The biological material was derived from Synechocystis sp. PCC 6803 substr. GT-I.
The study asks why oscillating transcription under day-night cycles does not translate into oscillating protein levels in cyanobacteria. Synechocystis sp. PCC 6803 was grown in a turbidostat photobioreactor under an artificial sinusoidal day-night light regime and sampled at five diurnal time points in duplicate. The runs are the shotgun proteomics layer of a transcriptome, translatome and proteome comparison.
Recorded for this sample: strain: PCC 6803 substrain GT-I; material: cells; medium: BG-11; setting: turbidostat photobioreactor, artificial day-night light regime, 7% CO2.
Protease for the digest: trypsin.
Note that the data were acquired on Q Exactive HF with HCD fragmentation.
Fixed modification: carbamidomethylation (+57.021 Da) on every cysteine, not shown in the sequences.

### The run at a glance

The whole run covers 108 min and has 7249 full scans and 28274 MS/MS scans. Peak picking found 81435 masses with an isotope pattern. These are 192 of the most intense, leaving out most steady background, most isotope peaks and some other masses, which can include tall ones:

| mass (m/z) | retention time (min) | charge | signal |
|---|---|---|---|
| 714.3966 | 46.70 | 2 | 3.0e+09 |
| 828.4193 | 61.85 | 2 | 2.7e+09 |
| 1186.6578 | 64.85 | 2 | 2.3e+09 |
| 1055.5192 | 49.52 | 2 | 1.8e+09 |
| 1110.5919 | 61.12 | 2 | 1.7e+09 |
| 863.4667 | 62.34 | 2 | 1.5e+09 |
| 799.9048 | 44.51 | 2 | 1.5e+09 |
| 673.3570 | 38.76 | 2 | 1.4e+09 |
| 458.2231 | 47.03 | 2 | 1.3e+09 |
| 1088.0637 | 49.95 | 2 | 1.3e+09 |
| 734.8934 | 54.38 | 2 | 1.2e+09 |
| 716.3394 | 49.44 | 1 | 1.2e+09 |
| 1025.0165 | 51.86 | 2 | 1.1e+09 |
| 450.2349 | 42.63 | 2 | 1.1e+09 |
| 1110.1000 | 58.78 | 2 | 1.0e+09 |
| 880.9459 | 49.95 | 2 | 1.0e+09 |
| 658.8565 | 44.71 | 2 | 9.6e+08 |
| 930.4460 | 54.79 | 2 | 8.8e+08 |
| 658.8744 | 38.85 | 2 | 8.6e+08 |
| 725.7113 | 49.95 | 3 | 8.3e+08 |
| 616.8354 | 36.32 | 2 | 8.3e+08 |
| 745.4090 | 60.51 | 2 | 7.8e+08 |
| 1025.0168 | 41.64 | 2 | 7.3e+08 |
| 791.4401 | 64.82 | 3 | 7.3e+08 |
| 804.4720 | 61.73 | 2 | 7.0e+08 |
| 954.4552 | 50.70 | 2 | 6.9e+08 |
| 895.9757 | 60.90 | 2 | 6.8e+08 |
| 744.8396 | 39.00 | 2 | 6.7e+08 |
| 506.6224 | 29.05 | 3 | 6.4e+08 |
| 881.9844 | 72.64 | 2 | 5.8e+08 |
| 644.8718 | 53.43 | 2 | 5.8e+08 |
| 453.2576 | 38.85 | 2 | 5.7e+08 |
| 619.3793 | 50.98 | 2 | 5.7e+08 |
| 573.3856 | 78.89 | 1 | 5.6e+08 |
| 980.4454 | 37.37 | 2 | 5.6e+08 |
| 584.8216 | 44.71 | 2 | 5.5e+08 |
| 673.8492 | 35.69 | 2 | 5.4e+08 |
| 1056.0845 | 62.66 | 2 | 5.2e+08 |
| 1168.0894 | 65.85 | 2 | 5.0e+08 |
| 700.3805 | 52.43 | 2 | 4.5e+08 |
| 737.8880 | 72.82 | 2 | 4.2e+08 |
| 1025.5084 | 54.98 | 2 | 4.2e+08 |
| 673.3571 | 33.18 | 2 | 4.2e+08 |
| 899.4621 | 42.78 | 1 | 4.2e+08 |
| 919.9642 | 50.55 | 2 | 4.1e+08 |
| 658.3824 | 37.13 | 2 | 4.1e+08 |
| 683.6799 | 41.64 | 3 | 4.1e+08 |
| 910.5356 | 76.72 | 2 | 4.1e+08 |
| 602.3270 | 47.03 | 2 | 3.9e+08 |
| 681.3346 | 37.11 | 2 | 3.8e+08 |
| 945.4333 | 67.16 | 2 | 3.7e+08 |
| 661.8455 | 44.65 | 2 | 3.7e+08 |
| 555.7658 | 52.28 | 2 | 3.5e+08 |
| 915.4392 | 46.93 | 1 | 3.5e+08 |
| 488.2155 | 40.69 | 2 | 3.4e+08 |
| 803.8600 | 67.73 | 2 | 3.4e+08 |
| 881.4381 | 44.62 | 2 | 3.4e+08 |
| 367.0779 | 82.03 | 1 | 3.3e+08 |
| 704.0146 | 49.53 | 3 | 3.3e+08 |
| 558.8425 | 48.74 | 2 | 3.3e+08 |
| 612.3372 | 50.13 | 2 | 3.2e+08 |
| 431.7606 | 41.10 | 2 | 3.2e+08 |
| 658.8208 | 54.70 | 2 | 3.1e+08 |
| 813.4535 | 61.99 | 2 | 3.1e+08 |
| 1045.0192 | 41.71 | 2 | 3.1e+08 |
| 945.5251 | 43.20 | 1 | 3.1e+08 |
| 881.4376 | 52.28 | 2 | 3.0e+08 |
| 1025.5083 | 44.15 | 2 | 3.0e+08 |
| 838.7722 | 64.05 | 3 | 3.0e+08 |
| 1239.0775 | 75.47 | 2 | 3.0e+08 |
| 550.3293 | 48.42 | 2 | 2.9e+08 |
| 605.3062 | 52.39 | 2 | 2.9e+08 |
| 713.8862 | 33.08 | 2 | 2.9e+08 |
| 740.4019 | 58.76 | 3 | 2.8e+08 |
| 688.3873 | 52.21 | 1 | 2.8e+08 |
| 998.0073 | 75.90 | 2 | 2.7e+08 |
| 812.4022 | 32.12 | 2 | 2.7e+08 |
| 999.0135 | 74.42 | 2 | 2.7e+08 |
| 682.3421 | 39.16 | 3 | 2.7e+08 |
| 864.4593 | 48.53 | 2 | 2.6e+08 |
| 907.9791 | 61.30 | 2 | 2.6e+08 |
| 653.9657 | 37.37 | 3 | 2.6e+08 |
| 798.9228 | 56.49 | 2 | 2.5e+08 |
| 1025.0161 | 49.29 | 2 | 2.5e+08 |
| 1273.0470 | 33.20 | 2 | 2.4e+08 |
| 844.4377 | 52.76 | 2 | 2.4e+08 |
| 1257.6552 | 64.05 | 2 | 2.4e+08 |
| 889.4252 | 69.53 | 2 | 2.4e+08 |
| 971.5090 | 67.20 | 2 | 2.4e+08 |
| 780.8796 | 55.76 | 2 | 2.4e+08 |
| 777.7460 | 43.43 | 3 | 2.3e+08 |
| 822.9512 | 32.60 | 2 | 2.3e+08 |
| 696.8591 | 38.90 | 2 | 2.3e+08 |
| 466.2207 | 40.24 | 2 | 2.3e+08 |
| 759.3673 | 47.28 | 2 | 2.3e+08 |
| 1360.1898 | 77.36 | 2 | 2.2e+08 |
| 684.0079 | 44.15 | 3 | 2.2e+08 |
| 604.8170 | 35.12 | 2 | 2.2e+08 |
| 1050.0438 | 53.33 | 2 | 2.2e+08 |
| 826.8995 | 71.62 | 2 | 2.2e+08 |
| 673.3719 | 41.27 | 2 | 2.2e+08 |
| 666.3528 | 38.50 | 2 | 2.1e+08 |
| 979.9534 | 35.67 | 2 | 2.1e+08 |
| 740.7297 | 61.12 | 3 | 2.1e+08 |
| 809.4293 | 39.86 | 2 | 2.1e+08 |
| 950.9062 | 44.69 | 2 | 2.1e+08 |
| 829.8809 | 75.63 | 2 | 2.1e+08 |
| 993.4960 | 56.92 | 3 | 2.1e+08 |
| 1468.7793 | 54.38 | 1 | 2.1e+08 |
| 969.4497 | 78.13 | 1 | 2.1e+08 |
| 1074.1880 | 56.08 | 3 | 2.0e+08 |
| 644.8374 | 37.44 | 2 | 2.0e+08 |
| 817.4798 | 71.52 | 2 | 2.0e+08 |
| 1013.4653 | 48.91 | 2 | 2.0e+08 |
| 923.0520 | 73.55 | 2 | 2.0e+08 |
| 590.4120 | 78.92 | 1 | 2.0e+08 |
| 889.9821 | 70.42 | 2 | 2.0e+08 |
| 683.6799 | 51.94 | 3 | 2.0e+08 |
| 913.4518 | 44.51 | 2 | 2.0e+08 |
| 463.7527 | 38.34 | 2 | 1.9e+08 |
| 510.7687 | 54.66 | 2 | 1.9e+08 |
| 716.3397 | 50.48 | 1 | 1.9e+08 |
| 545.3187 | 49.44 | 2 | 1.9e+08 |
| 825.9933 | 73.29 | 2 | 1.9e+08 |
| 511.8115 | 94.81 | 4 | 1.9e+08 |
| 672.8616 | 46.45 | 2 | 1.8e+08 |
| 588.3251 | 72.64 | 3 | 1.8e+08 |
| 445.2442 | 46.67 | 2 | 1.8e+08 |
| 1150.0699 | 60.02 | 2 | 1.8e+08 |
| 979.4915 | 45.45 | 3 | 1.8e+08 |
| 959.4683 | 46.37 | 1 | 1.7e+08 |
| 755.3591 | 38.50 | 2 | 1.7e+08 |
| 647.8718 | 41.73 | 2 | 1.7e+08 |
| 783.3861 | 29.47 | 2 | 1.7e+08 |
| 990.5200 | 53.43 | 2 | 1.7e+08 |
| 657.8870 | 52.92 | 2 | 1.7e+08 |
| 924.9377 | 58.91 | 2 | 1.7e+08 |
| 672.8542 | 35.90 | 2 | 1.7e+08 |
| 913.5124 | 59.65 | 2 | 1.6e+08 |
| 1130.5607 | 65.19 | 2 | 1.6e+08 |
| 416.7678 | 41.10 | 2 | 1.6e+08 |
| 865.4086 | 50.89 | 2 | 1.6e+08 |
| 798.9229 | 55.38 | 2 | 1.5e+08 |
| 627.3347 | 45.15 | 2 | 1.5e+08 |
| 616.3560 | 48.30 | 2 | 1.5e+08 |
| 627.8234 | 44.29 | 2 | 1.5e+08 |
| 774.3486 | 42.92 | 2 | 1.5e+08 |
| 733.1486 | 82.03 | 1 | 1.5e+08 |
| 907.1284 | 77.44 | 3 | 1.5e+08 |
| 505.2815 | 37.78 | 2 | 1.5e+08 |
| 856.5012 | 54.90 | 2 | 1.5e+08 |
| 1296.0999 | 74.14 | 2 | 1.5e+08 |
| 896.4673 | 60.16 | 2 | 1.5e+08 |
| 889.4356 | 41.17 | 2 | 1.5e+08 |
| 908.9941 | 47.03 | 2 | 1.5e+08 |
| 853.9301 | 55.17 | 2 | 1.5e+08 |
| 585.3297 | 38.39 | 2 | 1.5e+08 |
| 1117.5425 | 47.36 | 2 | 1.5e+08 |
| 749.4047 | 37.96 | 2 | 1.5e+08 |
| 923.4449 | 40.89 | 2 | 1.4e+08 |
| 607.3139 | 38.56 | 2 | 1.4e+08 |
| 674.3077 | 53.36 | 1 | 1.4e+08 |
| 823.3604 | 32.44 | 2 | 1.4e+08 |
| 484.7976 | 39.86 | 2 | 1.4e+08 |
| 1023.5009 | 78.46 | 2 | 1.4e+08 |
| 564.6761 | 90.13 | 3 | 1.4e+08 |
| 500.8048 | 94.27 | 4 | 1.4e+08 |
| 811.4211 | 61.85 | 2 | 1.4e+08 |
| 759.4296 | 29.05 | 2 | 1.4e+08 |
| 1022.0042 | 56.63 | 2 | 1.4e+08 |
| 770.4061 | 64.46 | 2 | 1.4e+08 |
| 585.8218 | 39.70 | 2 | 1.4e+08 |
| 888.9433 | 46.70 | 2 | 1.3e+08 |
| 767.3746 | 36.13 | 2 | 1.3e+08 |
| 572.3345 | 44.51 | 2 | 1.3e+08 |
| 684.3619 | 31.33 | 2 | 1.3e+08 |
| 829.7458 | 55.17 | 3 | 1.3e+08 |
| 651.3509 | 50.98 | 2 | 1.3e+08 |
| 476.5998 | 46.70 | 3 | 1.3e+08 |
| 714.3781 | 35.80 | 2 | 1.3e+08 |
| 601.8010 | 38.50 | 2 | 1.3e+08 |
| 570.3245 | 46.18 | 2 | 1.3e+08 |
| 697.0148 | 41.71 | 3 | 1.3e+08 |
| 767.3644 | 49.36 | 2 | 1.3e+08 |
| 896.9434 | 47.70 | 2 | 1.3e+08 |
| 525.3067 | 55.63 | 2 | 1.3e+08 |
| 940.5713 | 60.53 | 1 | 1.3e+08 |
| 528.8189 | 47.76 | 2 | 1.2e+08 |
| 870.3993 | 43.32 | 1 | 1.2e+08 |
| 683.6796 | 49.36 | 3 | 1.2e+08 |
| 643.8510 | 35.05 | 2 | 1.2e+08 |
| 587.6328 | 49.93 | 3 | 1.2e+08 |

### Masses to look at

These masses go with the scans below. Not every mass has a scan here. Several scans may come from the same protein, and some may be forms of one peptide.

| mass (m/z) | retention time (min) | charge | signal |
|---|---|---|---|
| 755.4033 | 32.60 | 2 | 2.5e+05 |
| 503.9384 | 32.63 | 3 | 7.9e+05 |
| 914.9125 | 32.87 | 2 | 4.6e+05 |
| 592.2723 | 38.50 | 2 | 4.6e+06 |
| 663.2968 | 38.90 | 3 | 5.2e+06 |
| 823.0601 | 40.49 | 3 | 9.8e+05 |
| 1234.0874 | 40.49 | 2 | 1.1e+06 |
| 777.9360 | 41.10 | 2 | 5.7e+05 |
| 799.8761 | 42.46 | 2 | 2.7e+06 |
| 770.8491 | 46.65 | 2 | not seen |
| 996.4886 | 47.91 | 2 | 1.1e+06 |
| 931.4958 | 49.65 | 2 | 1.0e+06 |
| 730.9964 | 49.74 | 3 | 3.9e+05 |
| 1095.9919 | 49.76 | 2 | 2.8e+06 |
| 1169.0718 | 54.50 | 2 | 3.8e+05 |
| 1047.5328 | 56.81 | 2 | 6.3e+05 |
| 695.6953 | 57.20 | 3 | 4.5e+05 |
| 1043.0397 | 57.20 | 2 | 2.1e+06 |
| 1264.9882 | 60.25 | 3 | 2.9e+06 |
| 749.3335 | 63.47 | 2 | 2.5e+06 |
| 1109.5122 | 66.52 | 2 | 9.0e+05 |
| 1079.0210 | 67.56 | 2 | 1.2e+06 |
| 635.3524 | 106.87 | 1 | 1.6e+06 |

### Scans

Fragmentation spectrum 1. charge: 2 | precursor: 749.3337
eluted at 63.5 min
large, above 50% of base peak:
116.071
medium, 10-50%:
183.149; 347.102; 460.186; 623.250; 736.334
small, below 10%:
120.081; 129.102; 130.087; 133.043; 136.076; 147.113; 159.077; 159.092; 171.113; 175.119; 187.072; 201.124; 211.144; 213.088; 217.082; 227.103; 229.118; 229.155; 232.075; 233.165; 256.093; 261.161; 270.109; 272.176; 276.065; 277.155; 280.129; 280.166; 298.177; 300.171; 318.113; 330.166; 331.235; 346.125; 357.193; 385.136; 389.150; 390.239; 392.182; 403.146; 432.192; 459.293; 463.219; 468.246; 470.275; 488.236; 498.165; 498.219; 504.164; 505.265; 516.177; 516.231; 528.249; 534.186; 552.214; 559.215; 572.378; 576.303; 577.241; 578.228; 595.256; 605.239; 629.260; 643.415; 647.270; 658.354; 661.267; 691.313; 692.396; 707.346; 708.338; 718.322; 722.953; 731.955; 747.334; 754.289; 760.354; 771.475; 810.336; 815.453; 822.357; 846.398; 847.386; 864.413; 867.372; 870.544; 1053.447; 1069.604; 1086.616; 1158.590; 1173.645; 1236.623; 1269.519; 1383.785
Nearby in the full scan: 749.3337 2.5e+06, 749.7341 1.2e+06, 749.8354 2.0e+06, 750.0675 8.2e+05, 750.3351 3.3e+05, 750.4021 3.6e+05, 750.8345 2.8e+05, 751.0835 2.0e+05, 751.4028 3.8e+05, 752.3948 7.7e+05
Assigned peaks: [(116.071, "y1"), (229.155, "y2"), (232.075, "b2"), (347.102, "b3"), (460.186, "b4"), (623.250, "b5"), (736.334, "b6"), (867.372, "b7"), (1053.447, "b9"), (1269.519, "b11"), (211.144, "y2-H2O"), (605.239, "b5-H2O"), (718.322, "b6-H2O"), (432.192, "a4"), (595.256, "a5"), (708.338, "a6"), (318.113, "internal-MGE"), (330.166, "internal-TDL"), (346.125, "internal-ETD"), (389.150, "internal-CDL"), (390.239, "internal-LYL"), (392.182, "internal-DLY"), (403.146, "internal-GETD"), (505.265, "internal-DLYL"), (552.214, "internal-CDLY"), (133.043, "imm C(cam)"), (136.076, "imm Y")]
Assignment: ACDLYLMGETDLP
Confidence: 99%

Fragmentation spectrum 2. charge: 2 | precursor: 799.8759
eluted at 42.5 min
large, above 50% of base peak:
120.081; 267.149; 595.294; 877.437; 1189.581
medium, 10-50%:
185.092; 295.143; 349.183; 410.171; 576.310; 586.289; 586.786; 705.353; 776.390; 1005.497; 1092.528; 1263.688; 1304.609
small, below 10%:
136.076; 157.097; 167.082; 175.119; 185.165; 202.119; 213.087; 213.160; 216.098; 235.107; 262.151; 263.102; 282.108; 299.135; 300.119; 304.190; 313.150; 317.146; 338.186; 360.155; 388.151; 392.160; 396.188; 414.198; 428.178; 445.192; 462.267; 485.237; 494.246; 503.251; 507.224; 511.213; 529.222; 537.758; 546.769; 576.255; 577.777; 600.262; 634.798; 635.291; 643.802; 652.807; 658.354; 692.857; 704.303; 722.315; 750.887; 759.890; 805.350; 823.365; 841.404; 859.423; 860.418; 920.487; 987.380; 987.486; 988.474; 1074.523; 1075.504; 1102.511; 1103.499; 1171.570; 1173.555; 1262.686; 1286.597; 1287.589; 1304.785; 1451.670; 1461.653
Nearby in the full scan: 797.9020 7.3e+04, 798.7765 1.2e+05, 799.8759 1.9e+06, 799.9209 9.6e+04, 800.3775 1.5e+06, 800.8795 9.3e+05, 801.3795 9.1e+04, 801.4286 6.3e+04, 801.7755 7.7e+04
Assigned peaks: [(175.119, "y1"), (262.151, "y2"), (349.183, "y3"), (462.267, "y4"), (576.310, "y5"), (705.353, "y6"), (776.390, "y7"), (877.437, "y8"), (1005.497, "y9"), (503.251, "y9 2+"), (1092.528, "y10"), (546.769, "y10 2+"), (1189.581, "y11"), (595.294, "y11 2+"), (1304.609, "y12"), (652.807, "y12 2+"), (1451.670, "y13"), (295.143, "b2"), (410.171, "b3"), (507.224, "b4"), (722.315, "b6"), (823.365, "b7"), (859.423, "y8-H2O"), (860.418, "y8-NH3"), (987.486, "y9-H2O"), (988.474, "y9-NH3"), (494.246, "y9-H2O 2+"), (1074.523, "y10-H2O"), (1075.504, "y10-NH3"), (537.758, "y10-H2O 2+"), (1171.570, "y11-H2O"), (586.289, "y11-H2O 2+"), (586.786, "y11-NH3 2+"), (1286.597, "y12-H2O"), (1287.589, "y12-NH3"), (643.802, "y12-H2O 2+"), (392.160, "b3-H2O"), (704.303, "b6-H2O"), (805.350, "b7-H2O"), (267.149, "a2"), (157.097, "internal-PS-CO"), (167.082, "internal-PS-H2O"), (185.092, "internal-PS"), (213.087, "internal-DP"), (216.098, "internal-SQ"), (235.107, "internal-FD-CO"), (263.102, "internal-FD"), (282.108, "internal-DPS-H2O"), (299.135, "internal-SQT-H2O"), (300.119, "internal-DPS"), (313.150, "internal-PSQ"), (317.146, "internal-SQT"), (360.155, "internal-FDP"), (414.198, "internal-PSQT"), (428.178, "internal-DPSQ"), (485.237, "internal-PSQTA"), (120.081, "imm F")]
Assignment: FFDPSQTAENLSSR
Confidence: 99%

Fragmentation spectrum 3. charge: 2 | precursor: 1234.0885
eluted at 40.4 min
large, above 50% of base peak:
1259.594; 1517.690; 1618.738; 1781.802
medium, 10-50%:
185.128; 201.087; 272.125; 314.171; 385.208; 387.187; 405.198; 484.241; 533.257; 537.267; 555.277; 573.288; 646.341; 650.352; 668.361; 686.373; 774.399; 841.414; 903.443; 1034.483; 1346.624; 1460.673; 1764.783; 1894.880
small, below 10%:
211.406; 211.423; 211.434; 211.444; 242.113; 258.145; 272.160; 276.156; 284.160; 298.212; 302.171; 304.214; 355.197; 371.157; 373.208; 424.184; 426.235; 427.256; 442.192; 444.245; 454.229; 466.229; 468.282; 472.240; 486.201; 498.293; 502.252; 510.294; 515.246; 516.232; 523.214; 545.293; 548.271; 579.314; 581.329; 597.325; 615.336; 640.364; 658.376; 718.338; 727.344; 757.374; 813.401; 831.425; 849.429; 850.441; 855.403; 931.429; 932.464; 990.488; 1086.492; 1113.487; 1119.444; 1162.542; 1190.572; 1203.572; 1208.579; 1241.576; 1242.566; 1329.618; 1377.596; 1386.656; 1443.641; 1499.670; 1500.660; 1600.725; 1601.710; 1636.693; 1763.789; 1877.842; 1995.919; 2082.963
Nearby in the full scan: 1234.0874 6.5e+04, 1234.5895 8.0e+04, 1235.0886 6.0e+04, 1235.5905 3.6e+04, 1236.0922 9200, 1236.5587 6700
Assigned peaks: [(276.156, "y2"), (405.198, "y3"), (533.257, "y4"), (646.341, "y5"), (774.399, "y6"), (903.443, "y7"), (1034.483, "y8"), (1162.542, "y9"), (1259.594, "y10"), (1346.624, "y11"), (1460.673, "y12"), (1517.690, "y13"), (1618.738, "y14"), (1781.802, "y15"), (1894.880, "y16"), (1995.919, "y17"), (2082.963, "y18"), (185.128, "b2"), (314.171, "b3"), (385.208, "b4"), (472.240, "b5"), (573.288, "b6"), (686.373, "b7"), (849.429, "b8"), (1208.579, "b12"), (258.145, "y2-H2O"), (387.187, "y3-H2O"), (515.246, "y4-H2O"), (516.232, "y4-NH3"), (757.374, "y6-NH3"), (1241.576, "y10-H2O"), (1242.566, "y10-NH3"), (1443.641, "y12-NH3"), (1499.670, "y13-H2O"), (1500.660, "y13-NH3"), (1600.725, "y14-H2O"), (1601.710, "y14-NH3"), (1763.789, "y15-H2O"), (1764.783, "y15-NH3"), (454.229, "b5-H2O"), (555.277, "b6-H2O"), (668.361, "b7-H2O"), (831.425, "b8-H2O"), (932.464, "b9-H2O"), (1190.572, "b12-H2O"), (444.245, "a5"), (545.293, "a6"), (658.376, "a7"), (201.087, "internal-AE"), (272.125, "internal-AEA"), (284.160, "internal-STI-H2O"), (302.171, "internal-STI"), (373.208, "internal-ASTI"), (486.201, "internal-PQME"), (727.344, "internal-PQMEQL")]
Assignment: LAEASTIYTGNSPQMEQLQEEK
Confidence: 99%

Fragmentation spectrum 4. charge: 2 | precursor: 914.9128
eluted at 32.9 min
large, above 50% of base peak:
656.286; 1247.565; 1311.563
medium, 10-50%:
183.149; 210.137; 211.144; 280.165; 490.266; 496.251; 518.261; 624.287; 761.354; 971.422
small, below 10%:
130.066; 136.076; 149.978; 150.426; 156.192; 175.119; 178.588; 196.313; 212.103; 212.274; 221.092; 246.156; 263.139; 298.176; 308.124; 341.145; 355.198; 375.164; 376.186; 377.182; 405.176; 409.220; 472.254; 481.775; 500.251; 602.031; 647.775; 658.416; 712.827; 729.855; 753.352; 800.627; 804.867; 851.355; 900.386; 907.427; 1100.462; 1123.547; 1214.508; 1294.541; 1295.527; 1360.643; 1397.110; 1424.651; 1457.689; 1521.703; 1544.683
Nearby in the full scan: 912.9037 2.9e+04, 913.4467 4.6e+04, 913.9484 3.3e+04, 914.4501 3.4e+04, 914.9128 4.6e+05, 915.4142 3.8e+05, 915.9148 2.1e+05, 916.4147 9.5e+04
Assigned peaks: [(175.119, "y1"), (246.156, "y2"), (409.220, "y3"), (496.251, "y4"), (753.352, "y6"), (900.386, "y7"), (971.422, "y8"), (1100.462, "y9"), (1214.508, "y10"), (1311.563, "y11"), (656.286, "y11 2+"), (1424.651, "y12"), (712.827, "y12 2+"), (1521.703, "y13"), (761.354, "y13 2+"), (804.867, "y14 2+"), (221.092, "b2"), (308.124, "b3"), (405.176, "b4"), (518.261, "b5"), (907.427, "y8-CH4SO"), (1247.565, "y11-CH4SO"), (1294.541, "y11-NH3"), (624.287, "y11-CH4SO 2+"), (647.775, "y11-NH3 2+"), (1360.643, "y12-CH4SO"), (500.251, "b5-H2O"), (377.182, "a4"), (490.266, "a5"), (183.149, "internal-PL-CO"), (211.144, "internal-PL"), (212.103, "internal-PN"), (280.165, "internal-SPL-H2O"), (298.176, "internal-SPL"), (341.145, "internal-PNE"), (355.198, "internal-GSPL"), (136.076, "imm Y")]
Assignment: YGSPLPNEAM(+15.99)QESYAR
Confidence: 99%

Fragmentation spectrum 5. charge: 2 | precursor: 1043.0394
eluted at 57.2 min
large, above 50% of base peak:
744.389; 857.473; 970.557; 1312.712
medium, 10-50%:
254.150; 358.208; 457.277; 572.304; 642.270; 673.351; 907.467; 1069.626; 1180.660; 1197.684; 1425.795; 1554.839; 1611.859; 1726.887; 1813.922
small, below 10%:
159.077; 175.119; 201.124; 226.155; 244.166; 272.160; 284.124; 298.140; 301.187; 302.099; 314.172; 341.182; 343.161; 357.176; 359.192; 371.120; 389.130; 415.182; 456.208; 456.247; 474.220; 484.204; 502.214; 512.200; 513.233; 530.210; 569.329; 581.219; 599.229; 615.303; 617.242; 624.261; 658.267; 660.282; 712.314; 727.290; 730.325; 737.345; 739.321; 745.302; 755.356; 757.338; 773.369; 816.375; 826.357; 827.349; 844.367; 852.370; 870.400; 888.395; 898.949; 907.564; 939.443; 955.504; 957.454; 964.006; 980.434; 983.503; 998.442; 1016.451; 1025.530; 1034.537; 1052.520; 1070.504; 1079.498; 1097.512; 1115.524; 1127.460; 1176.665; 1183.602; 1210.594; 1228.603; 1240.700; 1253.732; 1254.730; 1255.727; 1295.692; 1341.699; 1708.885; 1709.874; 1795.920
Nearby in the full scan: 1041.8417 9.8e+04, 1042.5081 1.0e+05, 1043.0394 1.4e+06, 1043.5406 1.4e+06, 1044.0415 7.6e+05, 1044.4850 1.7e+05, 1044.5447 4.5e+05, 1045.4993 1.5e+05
Assigned peaks: [(244.166, "y2"), (301.187, "y3"), (358.208, "y4"), (457.277, "y5"), (572.304, "y6"), (673.351, "y7"), (744.389, "y8"), (857.473, "y9"), (970.557, "y10"), (1069.626, "y11"), (1197.684, "y12"), (1312.712, "y13"), (1425.795, "y14"), (1554.839, "y15"), (1611.859, "y16"), (1726.887, "y17"), (1813.922, "y18"), (907.467, "y18 2+"), (964.006, "y19 2+"), (159.077, "b2"), (272.160, "b3"), (359.192, "b4"), (474.220, "b5"), (660.282, "b7"), (773.369, "b8"), (888.395, "b9"), (1016.451, "b10"), (1115.524, "b11"), (1228.603, "b12"), (1341.699, "b13"), (226.155, "y2-H2O"), (1180.660, "y12-NH3"), (1295.692, "y13-NH3"), (1708.885, "y17-H2O"), (1795.920, "y18-H2O"), (898.949, "y18-NH3 2+"), (254.150, "b3-H2O"), (341.182, "b4-H2O"), (456.208, "b5-H2O"), (513.233, "b6-H2O"), (642.270, "b7-H2O"), (755.356, "b8-H2O"), (998.442, "b10-H2O"), (1097.512, "b11-H2O"), (1210.594, "b12-H2O"), (1709.874, "b17-H2O"), (201.124, "internal-LS"), (302.099, "internal-N(+0.98)GE"), (343.161, "internal-DQV"), (357.176, "internal-LDQ"), (389.130, "internal-SN(+0.98)GE"), (415.182, "internal-N(+0.98)GEL"), (456.247, "internal-LDQV")]
Assignment: GTLSN(+0.98)GELDQVLIATDVGGPK
Confidence: 99%

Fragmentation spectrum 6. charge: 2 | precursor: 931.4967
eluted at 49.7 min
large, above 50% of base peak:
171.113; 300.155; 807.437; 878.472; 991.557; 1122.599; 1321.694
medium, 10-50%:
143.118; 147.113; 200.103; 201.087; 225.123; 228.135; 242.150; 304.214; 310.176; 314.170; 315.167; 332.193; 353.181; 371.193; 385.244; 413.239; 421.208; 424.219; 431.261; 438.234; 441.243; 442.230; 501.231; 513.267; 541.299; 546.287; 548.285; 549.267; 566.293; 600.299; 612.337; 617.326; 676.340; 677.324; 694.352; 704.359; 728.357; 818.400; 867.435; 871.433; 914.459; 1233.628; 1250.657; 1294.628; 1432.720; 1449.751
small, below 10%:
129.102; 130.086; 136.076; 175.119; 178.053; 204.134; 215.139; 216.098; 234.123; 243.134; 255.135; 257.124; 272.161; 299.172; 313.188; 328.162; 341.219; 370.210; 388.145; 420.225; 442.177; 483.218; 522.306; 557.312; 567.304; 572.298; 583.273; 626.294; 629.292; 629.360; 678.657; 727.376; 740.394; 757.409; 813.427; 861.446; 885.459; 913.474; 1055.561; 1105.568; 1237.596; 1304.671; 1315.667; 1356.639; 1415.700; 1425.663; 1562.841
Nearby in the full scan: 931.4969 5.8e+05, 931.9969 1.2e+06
Assigned peaks: [(147.113, "y1"), (310.176, "y2"), (438.234, "y3"), (566.293, "y4"), (694.352, "y5"), (807.437, "y6"), (878.472, "y7"), (991.557, "y8"), (1122.599, "y9"), (1250.657, "y10"), (1321.694, "y11"), (1449.751, "y12"), (1562.841, "y13"), (171.113, "b2"), (300.155, "b3"), (413.239, "b4"), (541.299, "b5"), (612.337, "b6"), (740.394, "b7"), (871.433, "b8"), (1055.561, "b10"), (129.102, "y1-H2O"), (130.086, "y1-NH3"), (420.225, "y3-H2O"), (421.208, "y3-NH3"), (548.285, "y4-H2O"), (549.267, "y4-NH3"), (677.324, "y5-NH3"), (861.446, "y7-NH3"), (1105.568, "y9-NH3"), (1233.628, "y10-NH3"), (1304.671, "y11-NH3"), (1432.720, "y12-NH3"), (143.118, "a2"), (272.161, "a3"), (385.244, "a4"), (200.103, "internal-QA"), (201.087, "internal-AE"), (215.139, "internal-EL-CO"), (225.123, "internal-EL-H2O"), (242.150, "internal-LQ"), (243.134, "internal-EL"), (257.124, "internal-QQ"), (313.188, "internal-LQA"), (314.170, "internal-AEL"), (328.162, "internal-QAQ"), (353.181, "internal-ELQ-H2O"), (370.210, "internal-LQQ"), (371.193, "internal-ELQ"), (441.243, "internal-LQAQ"), (442.230, "internal-AELQ"), (136.076, "imm Y")]
Assignment: VAELQAQMLALQQQYK
Confidence: 99%

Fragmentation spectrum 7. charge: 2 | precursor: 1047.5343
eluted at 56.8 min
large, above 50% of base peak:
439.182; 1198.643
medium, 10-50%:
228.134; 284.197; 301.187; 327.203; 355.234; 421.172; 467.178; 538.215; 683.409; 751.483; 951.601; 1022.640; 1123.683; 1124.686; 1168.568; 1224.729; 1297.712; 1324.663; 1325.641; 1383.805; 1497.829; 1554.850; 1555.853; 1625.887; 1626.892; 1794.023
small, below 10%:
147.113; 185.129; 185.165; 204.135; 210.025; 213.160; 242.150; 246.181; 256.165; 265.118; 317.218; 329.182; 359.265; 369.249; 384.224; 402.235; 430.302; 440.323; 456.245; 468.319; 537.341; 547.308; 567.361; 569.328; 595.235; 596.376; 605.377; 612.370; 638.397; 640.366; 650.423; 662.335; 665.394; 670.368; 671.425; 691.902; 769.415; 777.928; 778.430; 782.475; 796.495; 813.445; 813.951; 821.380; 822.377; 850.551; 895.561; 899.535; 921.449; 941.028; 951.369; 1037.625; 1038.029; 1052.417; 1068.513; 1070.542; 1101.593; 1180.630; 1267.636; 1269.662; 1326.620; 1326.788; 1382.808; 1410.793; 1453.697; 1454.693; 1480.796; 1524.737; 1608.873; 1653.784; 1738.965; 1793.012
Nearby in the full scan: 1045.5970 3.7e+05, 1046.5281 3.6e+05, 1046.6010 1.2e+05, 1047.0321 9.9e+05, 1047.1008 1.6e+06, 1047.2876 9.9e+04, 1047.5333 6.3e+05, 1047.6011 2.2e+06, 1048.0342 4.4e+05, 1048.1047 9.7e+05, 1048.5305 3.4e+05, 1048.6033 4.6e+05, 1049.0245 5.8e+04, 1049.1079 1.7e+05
Assigned peaks: [(147.113, "y1"), (204.135, "y2"), (317.218, "y3"), (547.308, "y5"), (821.380, "y7"), (1168.568, "y10"), (1267.636, "y11"), (1324.663, "y12"), (1453.697, "y13"), (1524.737, "y14"), (1653.784, "y15"), (228.134, "b2"), (327.203, "b3"), (569.328, "b5"), (640.366, "b6"), (769.415, "b7"), (612.370, "a6"), (1038.029, "p-H2O 2+"), (822.377, "y7 13C"), (1454.693, "y13 13C")]
Assignment: LNVLEAEGVTFVCNTEIGK at M+1
Confidence: 99%

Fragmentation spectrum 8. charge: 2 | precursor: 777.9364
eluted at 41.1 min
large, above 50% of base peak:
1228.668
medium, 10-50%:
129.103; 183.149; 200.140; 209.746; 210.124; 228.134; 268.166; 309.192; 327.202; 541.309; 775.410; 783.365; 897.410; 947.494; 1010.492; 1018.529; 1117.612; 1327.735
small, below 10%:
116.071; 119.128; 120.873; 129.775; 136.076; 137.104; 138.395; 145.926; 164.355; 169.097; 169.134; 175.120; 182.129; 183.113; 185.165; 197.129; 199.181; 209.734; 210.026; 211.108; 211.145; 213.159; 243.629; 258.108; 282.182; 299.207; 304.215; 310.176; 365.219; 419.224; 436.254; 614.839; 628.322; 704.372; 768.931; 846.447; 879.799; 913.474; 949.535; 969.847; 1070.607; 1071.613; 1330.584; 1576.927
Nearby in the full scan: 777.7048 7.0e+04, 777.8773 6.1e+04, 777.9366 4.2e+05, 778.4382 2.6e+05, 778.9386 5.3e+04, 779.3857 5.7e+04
Assigned peaks: [(175.120, "y1"), (541.309, "y5"), (704.372, "y6"), (775.410, "y7"), (846.447, "y8"), (947.494, "y9"), (1018.529, "y10"), (1228.668, "y12"), (614.839, "y12 2+"), (1327.735, "y13"), (228.134, "b2"), (327.202, "b3"), (210.124, "b2-H2O"), (211.108, "b2-NH3"), (309.192, "b3-H2O"), (310.176, "b3-NH3"), (200.140, "a2"), (299.207, "a3"), (768.931, "p-H2O 2+"), (169.097, "internal-PA"), (169.134, "internal-VP-CO"), (183.149, "internal-PI-CO"), (197.129, "internal-VP"), (211.145, "internal-PI"), (282.182, "internal-PIA"), (136.076, "imm Y")]
Assignment: QVVPIATAAYPTPAR
Confidence: 99%

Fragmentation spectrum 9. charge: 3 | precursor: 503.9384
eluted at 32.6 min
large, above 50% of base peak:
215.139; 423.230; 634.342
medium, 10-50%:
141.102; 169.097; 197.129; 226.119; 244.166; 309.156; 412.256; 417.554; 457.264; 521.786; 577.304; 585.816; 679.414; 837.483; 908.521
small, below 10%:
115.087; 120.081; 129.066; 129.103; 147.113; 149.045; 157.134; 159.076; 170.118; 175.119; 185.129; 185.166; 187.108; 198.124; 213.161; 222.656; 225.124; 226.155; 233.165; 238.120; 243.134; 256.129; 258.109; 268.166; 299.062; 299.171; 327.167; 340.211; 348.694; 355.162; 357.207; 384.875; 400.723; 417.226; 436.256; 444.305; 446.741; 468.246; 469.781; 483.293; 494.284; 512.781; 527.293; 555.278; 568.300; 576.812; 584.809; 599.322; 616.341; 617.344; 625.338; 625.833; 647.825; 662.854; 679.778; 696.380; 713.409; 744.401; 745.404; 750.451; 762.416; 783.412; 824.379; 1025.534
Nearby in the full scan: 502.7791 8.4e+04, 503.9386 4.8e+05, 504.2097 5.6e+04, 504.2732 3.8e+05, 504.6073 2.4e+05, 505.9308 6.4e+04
Assigned peaks: [(175.119, "y1"), (444.305, "y3"), (222.656, "y3 2+"), (713.409, "y6"), (357.207, "y6 2+"), (400.723, "y7 2+"), (457.264, "y8 2+"), (521.786, "y9 2+"), (585.816, "y10 2+"), (634.342, "y11 2+"), (423.230, "y11 3+"), (243.134, "b2"), (468.246, "b4"), (599.322, "y5-NH3"), (696.380, "y6-NH3"), (348.694, "y6-NH3 2+"), (783.412, "y7-NH3"), (1025.534, "y9-NH3"), (512.781, "y9-H2O 2+"), (576.812, "y10-H2O 2+"), (577.304, "y10-NH3 2+"), (625.338, "y11-H2O 2+"), (625.833, "y11-NH3 2+"), (225.124, "b2-H2O"), (215.139, "a2"), (198.124, "internal-PQ-CO"), (226.119, "internal-PQ"), (258.109, "internal-QE"), (355.162, "internal-PQE"), (555.278, "internal-PQELS")]
Assignment: EIPQELSPGDRLR
Confidence: 99%

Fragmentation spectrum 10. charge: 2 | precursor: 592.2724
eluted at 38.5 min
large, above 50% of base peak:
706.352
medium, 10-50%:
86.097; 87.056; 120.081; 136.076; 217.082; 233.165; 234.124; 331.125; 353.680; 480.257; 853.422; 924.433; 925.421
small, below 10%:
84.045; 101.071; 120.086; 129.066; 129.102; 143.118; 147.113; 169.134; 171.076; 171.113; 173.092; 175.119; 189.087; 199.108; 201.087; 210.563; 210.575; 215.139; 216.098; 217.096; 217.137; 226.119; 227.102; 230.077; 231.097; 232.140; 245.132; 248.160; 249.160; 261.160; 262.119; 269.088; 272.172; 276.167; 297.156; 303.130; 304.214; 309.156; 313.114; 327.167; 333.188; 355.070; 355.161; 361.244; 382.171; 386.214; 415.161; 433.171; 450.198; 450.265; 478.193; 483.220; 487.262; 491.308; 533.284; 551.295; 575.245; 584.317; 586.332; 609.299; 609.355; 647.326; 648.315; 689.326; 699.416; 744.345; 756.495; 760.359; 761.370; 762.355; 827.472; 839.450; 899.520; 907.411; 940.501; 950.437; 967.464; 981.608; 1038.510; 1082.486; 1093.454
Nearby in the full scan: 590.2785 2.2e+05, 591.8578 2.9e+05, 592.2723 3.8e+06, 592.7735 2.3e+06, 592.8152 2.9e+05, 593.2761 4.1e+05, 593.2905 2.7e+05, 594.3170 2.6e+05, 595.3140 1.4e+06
Assigned peaks: [(175.119, "y1"), (232.140, "y2"), (333.188, "y3"), (480.257, "y4"), (609.299, "y5"), (706.352, "y6"), (353.680, "y6 2+"), (853.422, "y7"), (967.464, "y8"), (1082.486, "y9"), (217.082, "b2"), (331.125, "b3"), (478.193, "b4"), (575.245, "b5"), (689.326, "y6-NH3"), (950.437, "y8-NH3"), (313.114, "b3-H2O"), (189.087, "a2"), (303.130, "a3"), (450.198, "a4"), (199.108, "internal-PE-CO"), (227.102, "internal-PE"), (230.077, "internal-N(+0.98)N"), (234.124, "internal-NF-CO"), (262.119, "internal-NF"), (84.045, "imm E-H2O"), (87.056, "imm N"), (120.081, "imm F")]
Assignment: TN(+0.98)NFPEFTGR
Confidence: 99%

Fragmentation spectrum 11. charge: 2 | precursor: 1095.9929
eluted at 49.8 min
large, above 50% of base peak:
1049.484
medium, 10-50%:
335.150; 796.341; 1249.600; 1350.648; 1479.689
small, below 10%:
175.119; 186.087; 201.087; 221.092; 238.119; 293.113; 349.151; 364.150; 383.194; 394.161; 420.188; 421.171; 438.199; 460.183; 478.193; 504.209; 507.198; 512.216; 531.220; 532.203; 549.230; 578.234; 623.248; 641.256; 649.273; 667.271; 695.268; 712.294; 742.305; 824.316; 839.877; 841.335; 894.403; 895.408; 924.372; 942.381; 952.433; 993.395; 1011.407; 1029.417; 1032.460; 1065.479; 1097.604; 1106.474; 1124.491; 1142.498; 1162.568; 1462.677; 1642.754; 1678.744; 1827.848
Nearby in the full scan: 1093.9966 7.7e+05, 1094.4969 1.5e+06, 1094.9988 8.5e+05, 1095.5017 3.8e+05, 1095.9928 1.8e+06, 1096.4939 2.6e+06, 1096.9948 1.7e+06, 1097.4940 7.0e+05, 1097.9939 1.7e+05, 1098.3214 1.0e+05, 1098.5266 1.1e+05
Assigned peaks: [(175.119, "y1"), (335.150, "y2"), (507.198, "y4"), (578.234, "y5"), (649.273, "y6"), (796.341, "y7"), (895.408, "y8"), (952.433, "y9"), (1049.484, "y10"), (1162.568, "y11"), (1249.600, "y12"), (1350.648, "y13"), (1479.689, "y14"), (1642.754, "y15"), (1827.848, "y17"), (201.087, "b2"), (364.150, "b3"), (421.171, "b4"), (549.230, "b5"), (712.294, "b6"), (841.335, "b7"), (942.381, "b8"), (1029.417, "b9"), (1142.498, "b10"), (1032.460, "y10-NH3"), (531.220, "b5-H2O"), (532.203, "b5-NH3"), (695.268, "b6-NH3"), (824.316, "b7-NH3"), (924.372, "b8-H2O"), (1011.407, "b9-H2O"), (1124.491, "b10-H2O"), (186.087, "internal-GQ"), (221.092, "internal-YG"), (293.113, "internal-EY"), (349.151, "internal-YGQ"), (394.161, "internal-YET"), (478.193, "internal-EYGQ"), (512.216, "internal-YGQY")]
Assignment: AEYGQYETSIPGVFAAGDCR
Confidence: 99%

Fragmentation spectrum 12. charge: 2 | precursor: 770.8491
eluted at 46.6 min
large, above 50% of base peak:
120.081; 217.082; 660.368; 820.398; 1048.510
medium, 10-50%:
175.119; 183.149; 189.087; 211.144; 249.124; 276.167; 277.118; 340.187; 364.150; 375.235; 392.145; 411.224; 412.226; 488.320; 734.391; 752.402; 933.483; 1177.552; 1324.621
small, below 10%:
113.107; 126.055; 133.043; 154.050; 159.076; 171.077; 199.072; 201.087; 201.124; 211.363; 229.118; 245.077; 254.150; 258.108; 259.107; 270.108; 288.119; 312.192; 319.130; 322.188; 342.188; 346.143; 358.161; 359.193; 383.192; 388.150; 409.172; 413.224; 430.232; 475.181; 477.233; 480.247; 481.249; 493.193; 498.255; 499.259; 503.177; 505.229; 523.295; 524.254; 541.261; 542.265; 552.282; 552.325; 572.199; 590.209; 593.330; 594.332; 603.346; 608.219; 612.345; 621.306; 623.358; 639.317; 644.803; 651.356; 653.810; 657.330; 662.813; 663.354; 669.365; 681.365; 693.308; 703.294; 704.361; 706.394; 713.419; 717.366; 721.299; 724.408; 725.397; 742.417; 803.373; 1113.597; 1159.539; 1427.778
Assigned peaks: [(175.119, "y1"), (276.167, "y2"), (375.235, "y3"), (488.320, "y4"), (603.346, "y5"), (660.368, "y6"), (820.398, "y7"), (933.483, "y8"), (1048.510, "y9"), (1177.552, "y10"), (1324.621, "y11"), (662.813, "y11 2+"), (217.082, "b2"), (364.150, "b3"), (493.193, "b4"), (608.219, "b5"), (721.299, "b6"), (803.373, "y7-NH3"), (1159.539, "y10-H2O"), (653.810, "y11-H2O 2+"), (199.072, "b2-H2O"), (346.143, "b3-H2O"), (475.181, "b4-H2O"), (590.209, "b5-H2O"), (703.294, "b6-H2O"), (189.087, "a2"), (693.308, "a6"), (201.124, "internal-VT"), (229.118, "internal-DL"), (245.077, "internal-ED"), (249.124, "internal-EF-CO"), (259.107, "internal-EF-H2O"), (277.118, "internal-EF"), (358.161, "internal-EDL"), (392.145, "internal-FED"), (505.229, "internal-FEDL"), (120.081, "imm F"), (133.043, "imm C(cam)")]
Assignment: SEFEDLCGDLVTR
Confidence: 99%

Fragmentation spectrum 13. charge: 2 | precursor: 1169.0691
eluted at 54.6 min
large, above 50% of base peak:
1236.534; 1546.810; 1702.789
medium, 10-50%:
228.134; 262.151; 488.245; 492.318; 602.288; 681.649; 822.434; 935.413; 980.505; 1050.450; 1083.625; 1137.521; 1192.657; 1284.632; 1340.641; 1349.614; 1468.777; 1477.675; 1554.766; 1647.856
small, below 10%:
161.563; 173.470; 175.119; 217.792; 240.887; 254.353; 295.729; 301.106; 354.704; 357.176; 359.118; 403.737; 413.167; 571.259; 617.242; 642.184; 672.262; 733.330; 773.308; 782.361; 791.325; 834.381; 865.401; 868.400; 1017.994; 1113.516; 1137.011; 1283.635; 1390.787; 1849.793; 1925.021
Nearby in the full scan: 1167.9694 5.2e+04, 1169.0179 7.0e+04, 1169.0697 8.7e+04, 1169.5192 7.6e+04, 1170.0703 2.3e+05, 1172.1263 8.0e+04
Assigned peaks: [(492.318, "y4"), (822.434, "y7"), (980.505, "y9"), (1192.657, "y11"), (1546.810, "y14"), (1647.856, "y15"), (228.134, "b2"), (791.325, "b7"), (672.262, "b6-H2O"), (773.308, "b7-H2O"), (359.118, "internal-QDD")]
Assignment: VQDDTMTPEQLVSASQN(+0.98)FVVK
Confidence: 75%
Not ruled out: VQDDTMTPEQLVSASQ(+0.98)NFVVK, 10%
Too few site-determining ions to place the modification firmly.

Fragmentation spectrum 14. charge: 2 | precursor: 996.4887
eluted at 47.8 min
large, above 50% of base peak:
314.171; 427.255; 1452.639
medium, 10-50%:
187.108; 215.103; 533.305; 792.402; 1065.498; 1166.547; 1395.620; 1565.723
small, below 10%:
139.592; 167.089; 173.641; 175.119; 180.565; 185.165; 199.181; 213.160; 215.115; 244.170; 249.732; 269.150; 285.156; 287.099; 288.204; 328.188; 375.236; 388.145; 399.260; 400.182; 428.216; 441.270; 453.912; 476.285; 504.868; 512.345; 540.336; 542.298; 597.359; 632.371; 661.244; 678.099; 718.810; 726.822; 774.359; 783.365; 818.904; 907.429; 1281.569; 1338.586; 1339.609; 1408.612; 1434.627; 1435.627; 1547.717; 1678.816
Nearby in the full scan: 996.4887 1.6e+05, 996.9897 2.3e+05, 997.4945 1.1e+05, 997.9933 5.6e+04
Assigned peaks: [(175.119, "y1"), (288.204, "y2"), (375.236, "y3"), (476.285, "y4"), (533.305, "y5"), (632.371, "y6"), (792.402, "y7"), (907.429, "y8"), (1065.498, "y10"), (1166.547, "y11"), (1281.569, "y12"), (1338.586, "y13"), (1395.620, "y14"), (1452.639, "y15"), (726.822, "y15 2+"), (1565.723, "y16"), (783.365, "y16 2+"), (1678.816, "y17"), (215.103, "b2"), (314.171, "b3"), (427.255, "b4"), (540.336, "b5"), (597.359, "b6"), (1434.627, "y15-H2O"), (1435.627, "y15-NH3"), (1547.717, "y16-H2O"), (774.359, "y16-H2O 2+"), (187.108, "a2"), (399.260, "a4"), (512.345, "a5"), (185.165, "internal-VI-CO"), (213.160, "internal-VI"), (285.156, "internal-IGGG"), (287.099, "internal-GGGD")]
Assignment: DVVIIGGGDTGTDCVGTSLR
Confidence: 99%

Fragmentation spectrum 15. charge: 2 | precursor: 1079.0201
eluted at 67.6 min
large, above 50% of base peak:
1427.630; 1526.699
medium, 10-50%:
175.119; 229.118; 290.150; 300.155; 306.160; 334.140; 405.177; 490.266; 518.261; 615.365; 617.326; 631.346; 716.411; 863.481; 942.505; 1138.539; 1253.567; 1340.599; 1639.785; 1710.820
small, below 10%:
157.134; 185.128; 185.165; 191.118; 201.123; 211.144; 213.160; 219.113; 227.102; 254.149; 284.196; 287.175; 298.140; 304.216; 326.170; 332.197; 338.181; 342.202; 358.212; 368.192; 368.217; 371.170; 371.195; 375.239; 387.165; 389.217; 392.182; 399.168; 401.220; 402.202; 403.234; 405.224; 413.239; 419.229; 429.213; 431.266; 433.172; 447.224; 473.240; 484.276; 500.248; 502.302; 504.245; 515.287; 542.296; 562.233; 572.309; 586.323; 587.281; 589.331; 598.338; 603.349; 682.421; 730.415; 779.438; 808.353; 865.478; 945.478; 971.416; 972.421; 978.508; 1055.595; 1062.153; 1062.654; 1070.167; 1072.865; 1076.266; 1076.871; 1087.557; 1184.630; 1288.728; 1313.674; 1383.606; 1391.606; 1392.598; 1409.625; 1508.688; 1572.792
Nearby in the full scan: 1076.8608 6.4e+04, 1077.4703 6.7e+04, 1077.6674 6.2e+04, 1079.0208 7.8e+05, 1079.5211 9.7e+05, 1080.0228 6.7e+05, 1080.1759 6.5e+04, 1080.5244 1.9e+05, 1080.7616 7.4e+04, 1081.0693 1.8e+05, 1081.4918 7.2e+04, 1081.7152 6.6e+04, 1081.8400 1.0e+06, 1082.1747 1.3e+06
Assigned peaks: [(175.119, "y1"), (306.160, "y2"), (405.224, "y3"), (615.365, "y5"), (716.411, "y6"), (863.481, "y7"), (978.508, "y8"), (1138.539, "y9"), (1253.567, "y10"), (1340.599, "y11"), (1427.630, "y12"), (1526.699, "y13"), (1639.785, "y14"), (1710.820, "y15"), (229.118, "b2"), (300.155, "b3"), (447.224, "b4"), (518.261, "b5"), (631.346, "b6"), (730.415, "b7"), (598.338, "y5-NH3"), (1409.625, "y12-H2O"), (1508.688, "y13-H2O"), (429.213, "b4-H2O"), (500.248, "b5-H2O"), (201.123, "a2"), (419.229, "a4"), (490.266, "a5"), (603.349, "a6"), (157.134, "internal-AI-CO"), (185.128, "internal-AI"), (185.165, "internal-IV-CO"), (191.118, "internal-AF-CO"), (211.144, "internal-PL"), (213.160, "internal-IV"), (219.113, "internal-AF"), (284.196, "internal-AIV"), (290.150, "internal-AFA"), (332.197, "internal-FAI"), (334.140, "internal-DAF"), (403.234, "internal-AFAI"), (405.177, "internal-DAFA"), (431.266, "internal-FAIV")]
Assignment: LDAFAIVSSDCDFTPLVMR
Confidence: 99%

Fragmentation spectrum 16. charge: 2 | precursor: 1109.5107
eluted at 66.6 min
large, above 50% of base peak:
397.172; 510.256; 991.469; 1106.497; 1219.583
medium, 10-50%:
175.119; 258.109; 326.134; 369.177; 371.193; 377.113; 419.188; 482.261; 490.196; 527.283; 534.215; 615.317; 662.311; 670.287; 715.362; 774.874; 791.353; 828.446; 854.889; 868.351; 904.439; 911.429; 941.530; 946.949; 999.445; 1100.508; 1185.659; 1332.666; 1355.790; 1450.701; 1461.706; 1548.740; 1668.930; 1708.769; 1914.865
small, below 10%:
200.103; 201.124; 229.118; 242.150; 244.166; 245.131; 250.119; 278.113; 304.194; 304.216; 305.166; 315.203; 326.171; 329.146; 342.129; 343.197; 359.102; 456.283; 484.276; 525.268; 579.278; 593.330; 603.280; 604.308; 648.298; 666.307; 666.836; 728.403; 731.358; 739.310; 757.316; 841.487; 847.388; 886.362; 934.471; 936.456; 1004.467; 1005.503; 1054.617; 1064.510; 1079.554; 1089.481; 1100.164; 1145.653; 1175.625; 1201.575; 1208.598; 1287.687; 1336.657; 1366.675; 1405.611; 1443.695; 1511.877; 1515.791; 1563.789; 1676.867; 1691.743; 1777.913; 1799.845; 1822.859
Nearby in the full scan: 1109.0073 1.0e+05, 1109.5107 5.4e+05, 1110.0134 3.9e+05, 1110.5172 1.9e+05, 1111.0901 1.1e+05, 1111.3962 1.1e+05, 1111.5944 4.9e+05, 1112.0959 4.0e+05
Assigned peaks: [(175.119, "y1"), (419.188, "y3"), (534.215, "y4"), (662.311, "y5"), (791.353, "y6"), (904.439, "y7"), (991.469, "y8"), (1106.497, "y9"), (1219.583, "y10"), (1332.666, "y11"), (666.836, "y11 2+"), (1461.706, "y12"), (731.358, "y12 2+"), (1548.740, "y13"), (774.874, "y13 2+"), (1708.769, "y14"), (854.889, "y14 2+"), (911.429, "y15 2+"), (946.949, "y16 2+"), (1004.467, "y17 2+"), (326.134, "b3"), (397.172, "b4"), (510.256, "b5"), (670.287, "b6"), (757.316, "b7"), (886.362, "b8"), (999.445, "b9"), (1799.845, "b16"), (1914.865, "b17"), (1201.575, "y10-H2O"), (1443.695, "y12-H2O"), (1691.743, "y14-NH3"), (739.310, "b7-H2O"), (868.351, "b8-H2O"), (369.177, "a4"), (482.261, "a5"), (1100.508, "p-H2O 2+"), (201.124, "internal-SL"), (229.118, "internal-LD"), (359.102, "internal-CSE-H2O"), (377.113, "internal-CSE"), (490.196, "internal-LCSE")]
Assignment: (-17.03)-QVDALCSEILDSLEKDDER
Confidence: 99%

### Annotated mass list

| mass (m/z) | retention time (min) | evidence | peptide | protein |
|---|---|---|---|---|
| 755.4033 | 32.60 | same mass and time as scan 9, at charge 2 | EIPQELSPGDRLR | gltD |
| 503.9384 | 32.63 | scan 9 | EIPQELSPGDRLR | gltD |
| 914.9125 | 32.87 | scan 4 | YGSPLPNEAM(+15.99)QESYAR | epsB |
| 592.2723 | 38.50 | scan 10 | TN(+0.98)NFPEFTGR | gltD |
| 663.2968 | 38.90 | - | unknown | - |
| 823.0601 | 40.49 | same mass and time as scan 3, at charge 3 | LAEASTIYTGNSPQMEQLQEEK | epsB |
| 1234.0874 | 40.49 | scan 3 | LAEASTIYTGNSPQMEQLQEEK | epsB |
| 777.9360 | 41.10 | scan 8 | QVVPIATAAYPTPAR | rfbD |
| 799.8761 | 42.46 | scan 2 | FFDPSQTAENLSSR | epsB |
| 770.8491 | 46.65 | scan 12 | SEFEDLCGDLVTR | dnaK3 |
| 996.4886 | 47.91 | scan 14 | DVVIIGGGDTGTDCVGTSLR | gltD |
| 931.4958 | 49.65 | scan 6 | VAELQAQMLALQQQYK | epsB |
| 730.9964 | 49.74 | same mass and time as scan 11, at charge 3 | AEYGQYETSIPGVFAAGDCR | gltD |
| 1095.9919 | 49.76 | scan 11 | AEYGQYETSIPGVFAAGDCR | gltD |
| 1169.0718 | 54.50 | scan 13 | VQDDTMTPEQLVSASQN(+0.98)FVVK (site uncertain) | epsB |
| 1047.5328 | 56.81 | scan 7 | LNVLEAEGVTFVCNTEIGK at M+1 | gltD |
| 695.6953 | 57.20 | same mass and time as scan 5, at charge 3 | GTLSN(+0.98)GELDQVLIATDVGGPK | epsB |
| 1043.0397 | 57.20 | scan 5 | GTLSN(+0.98)GELDQVLIATDVGGPK | epsB |
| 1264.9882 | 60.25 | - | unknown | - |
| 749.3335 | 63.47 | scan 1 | ACDLYLMGETDLP | gltD |
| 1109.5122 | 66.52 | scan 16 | (-17.03)-QVDALCSEILDSLEKDDER | dnaK3 |
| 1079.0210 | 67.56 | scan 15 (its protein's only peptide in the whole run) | LDAFAIVSSDCDFTPLVMR | Slr1870 protein (P73622) (rests on one peptide) |
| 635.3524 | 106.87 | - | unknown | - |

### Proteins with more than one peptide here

- Scans 1, 7, 9, 10, 11 and 14: 6 peptides of NADH-glutamate synthase small subunit (gltD, P72762). These scans cover residues 13-25, 95-104, 210-228, 294-313, 444-463 and 482-494 of its 494 residues.
- Scans 2, 3, 4, 5, 6 and 13: 6 peptides of Exopolysaccharide export protein (epsB, P72877). These scans cover residues 208-237, 299-320, 336-356, 511-526 and 636-656 of its 756 residues.
- Scans 12 and 16: 2 peptides of Chaperone protein dnaK3 (dnaK3, P73098). These scans cover residues 298-310 and 563-581 of its 771 residues.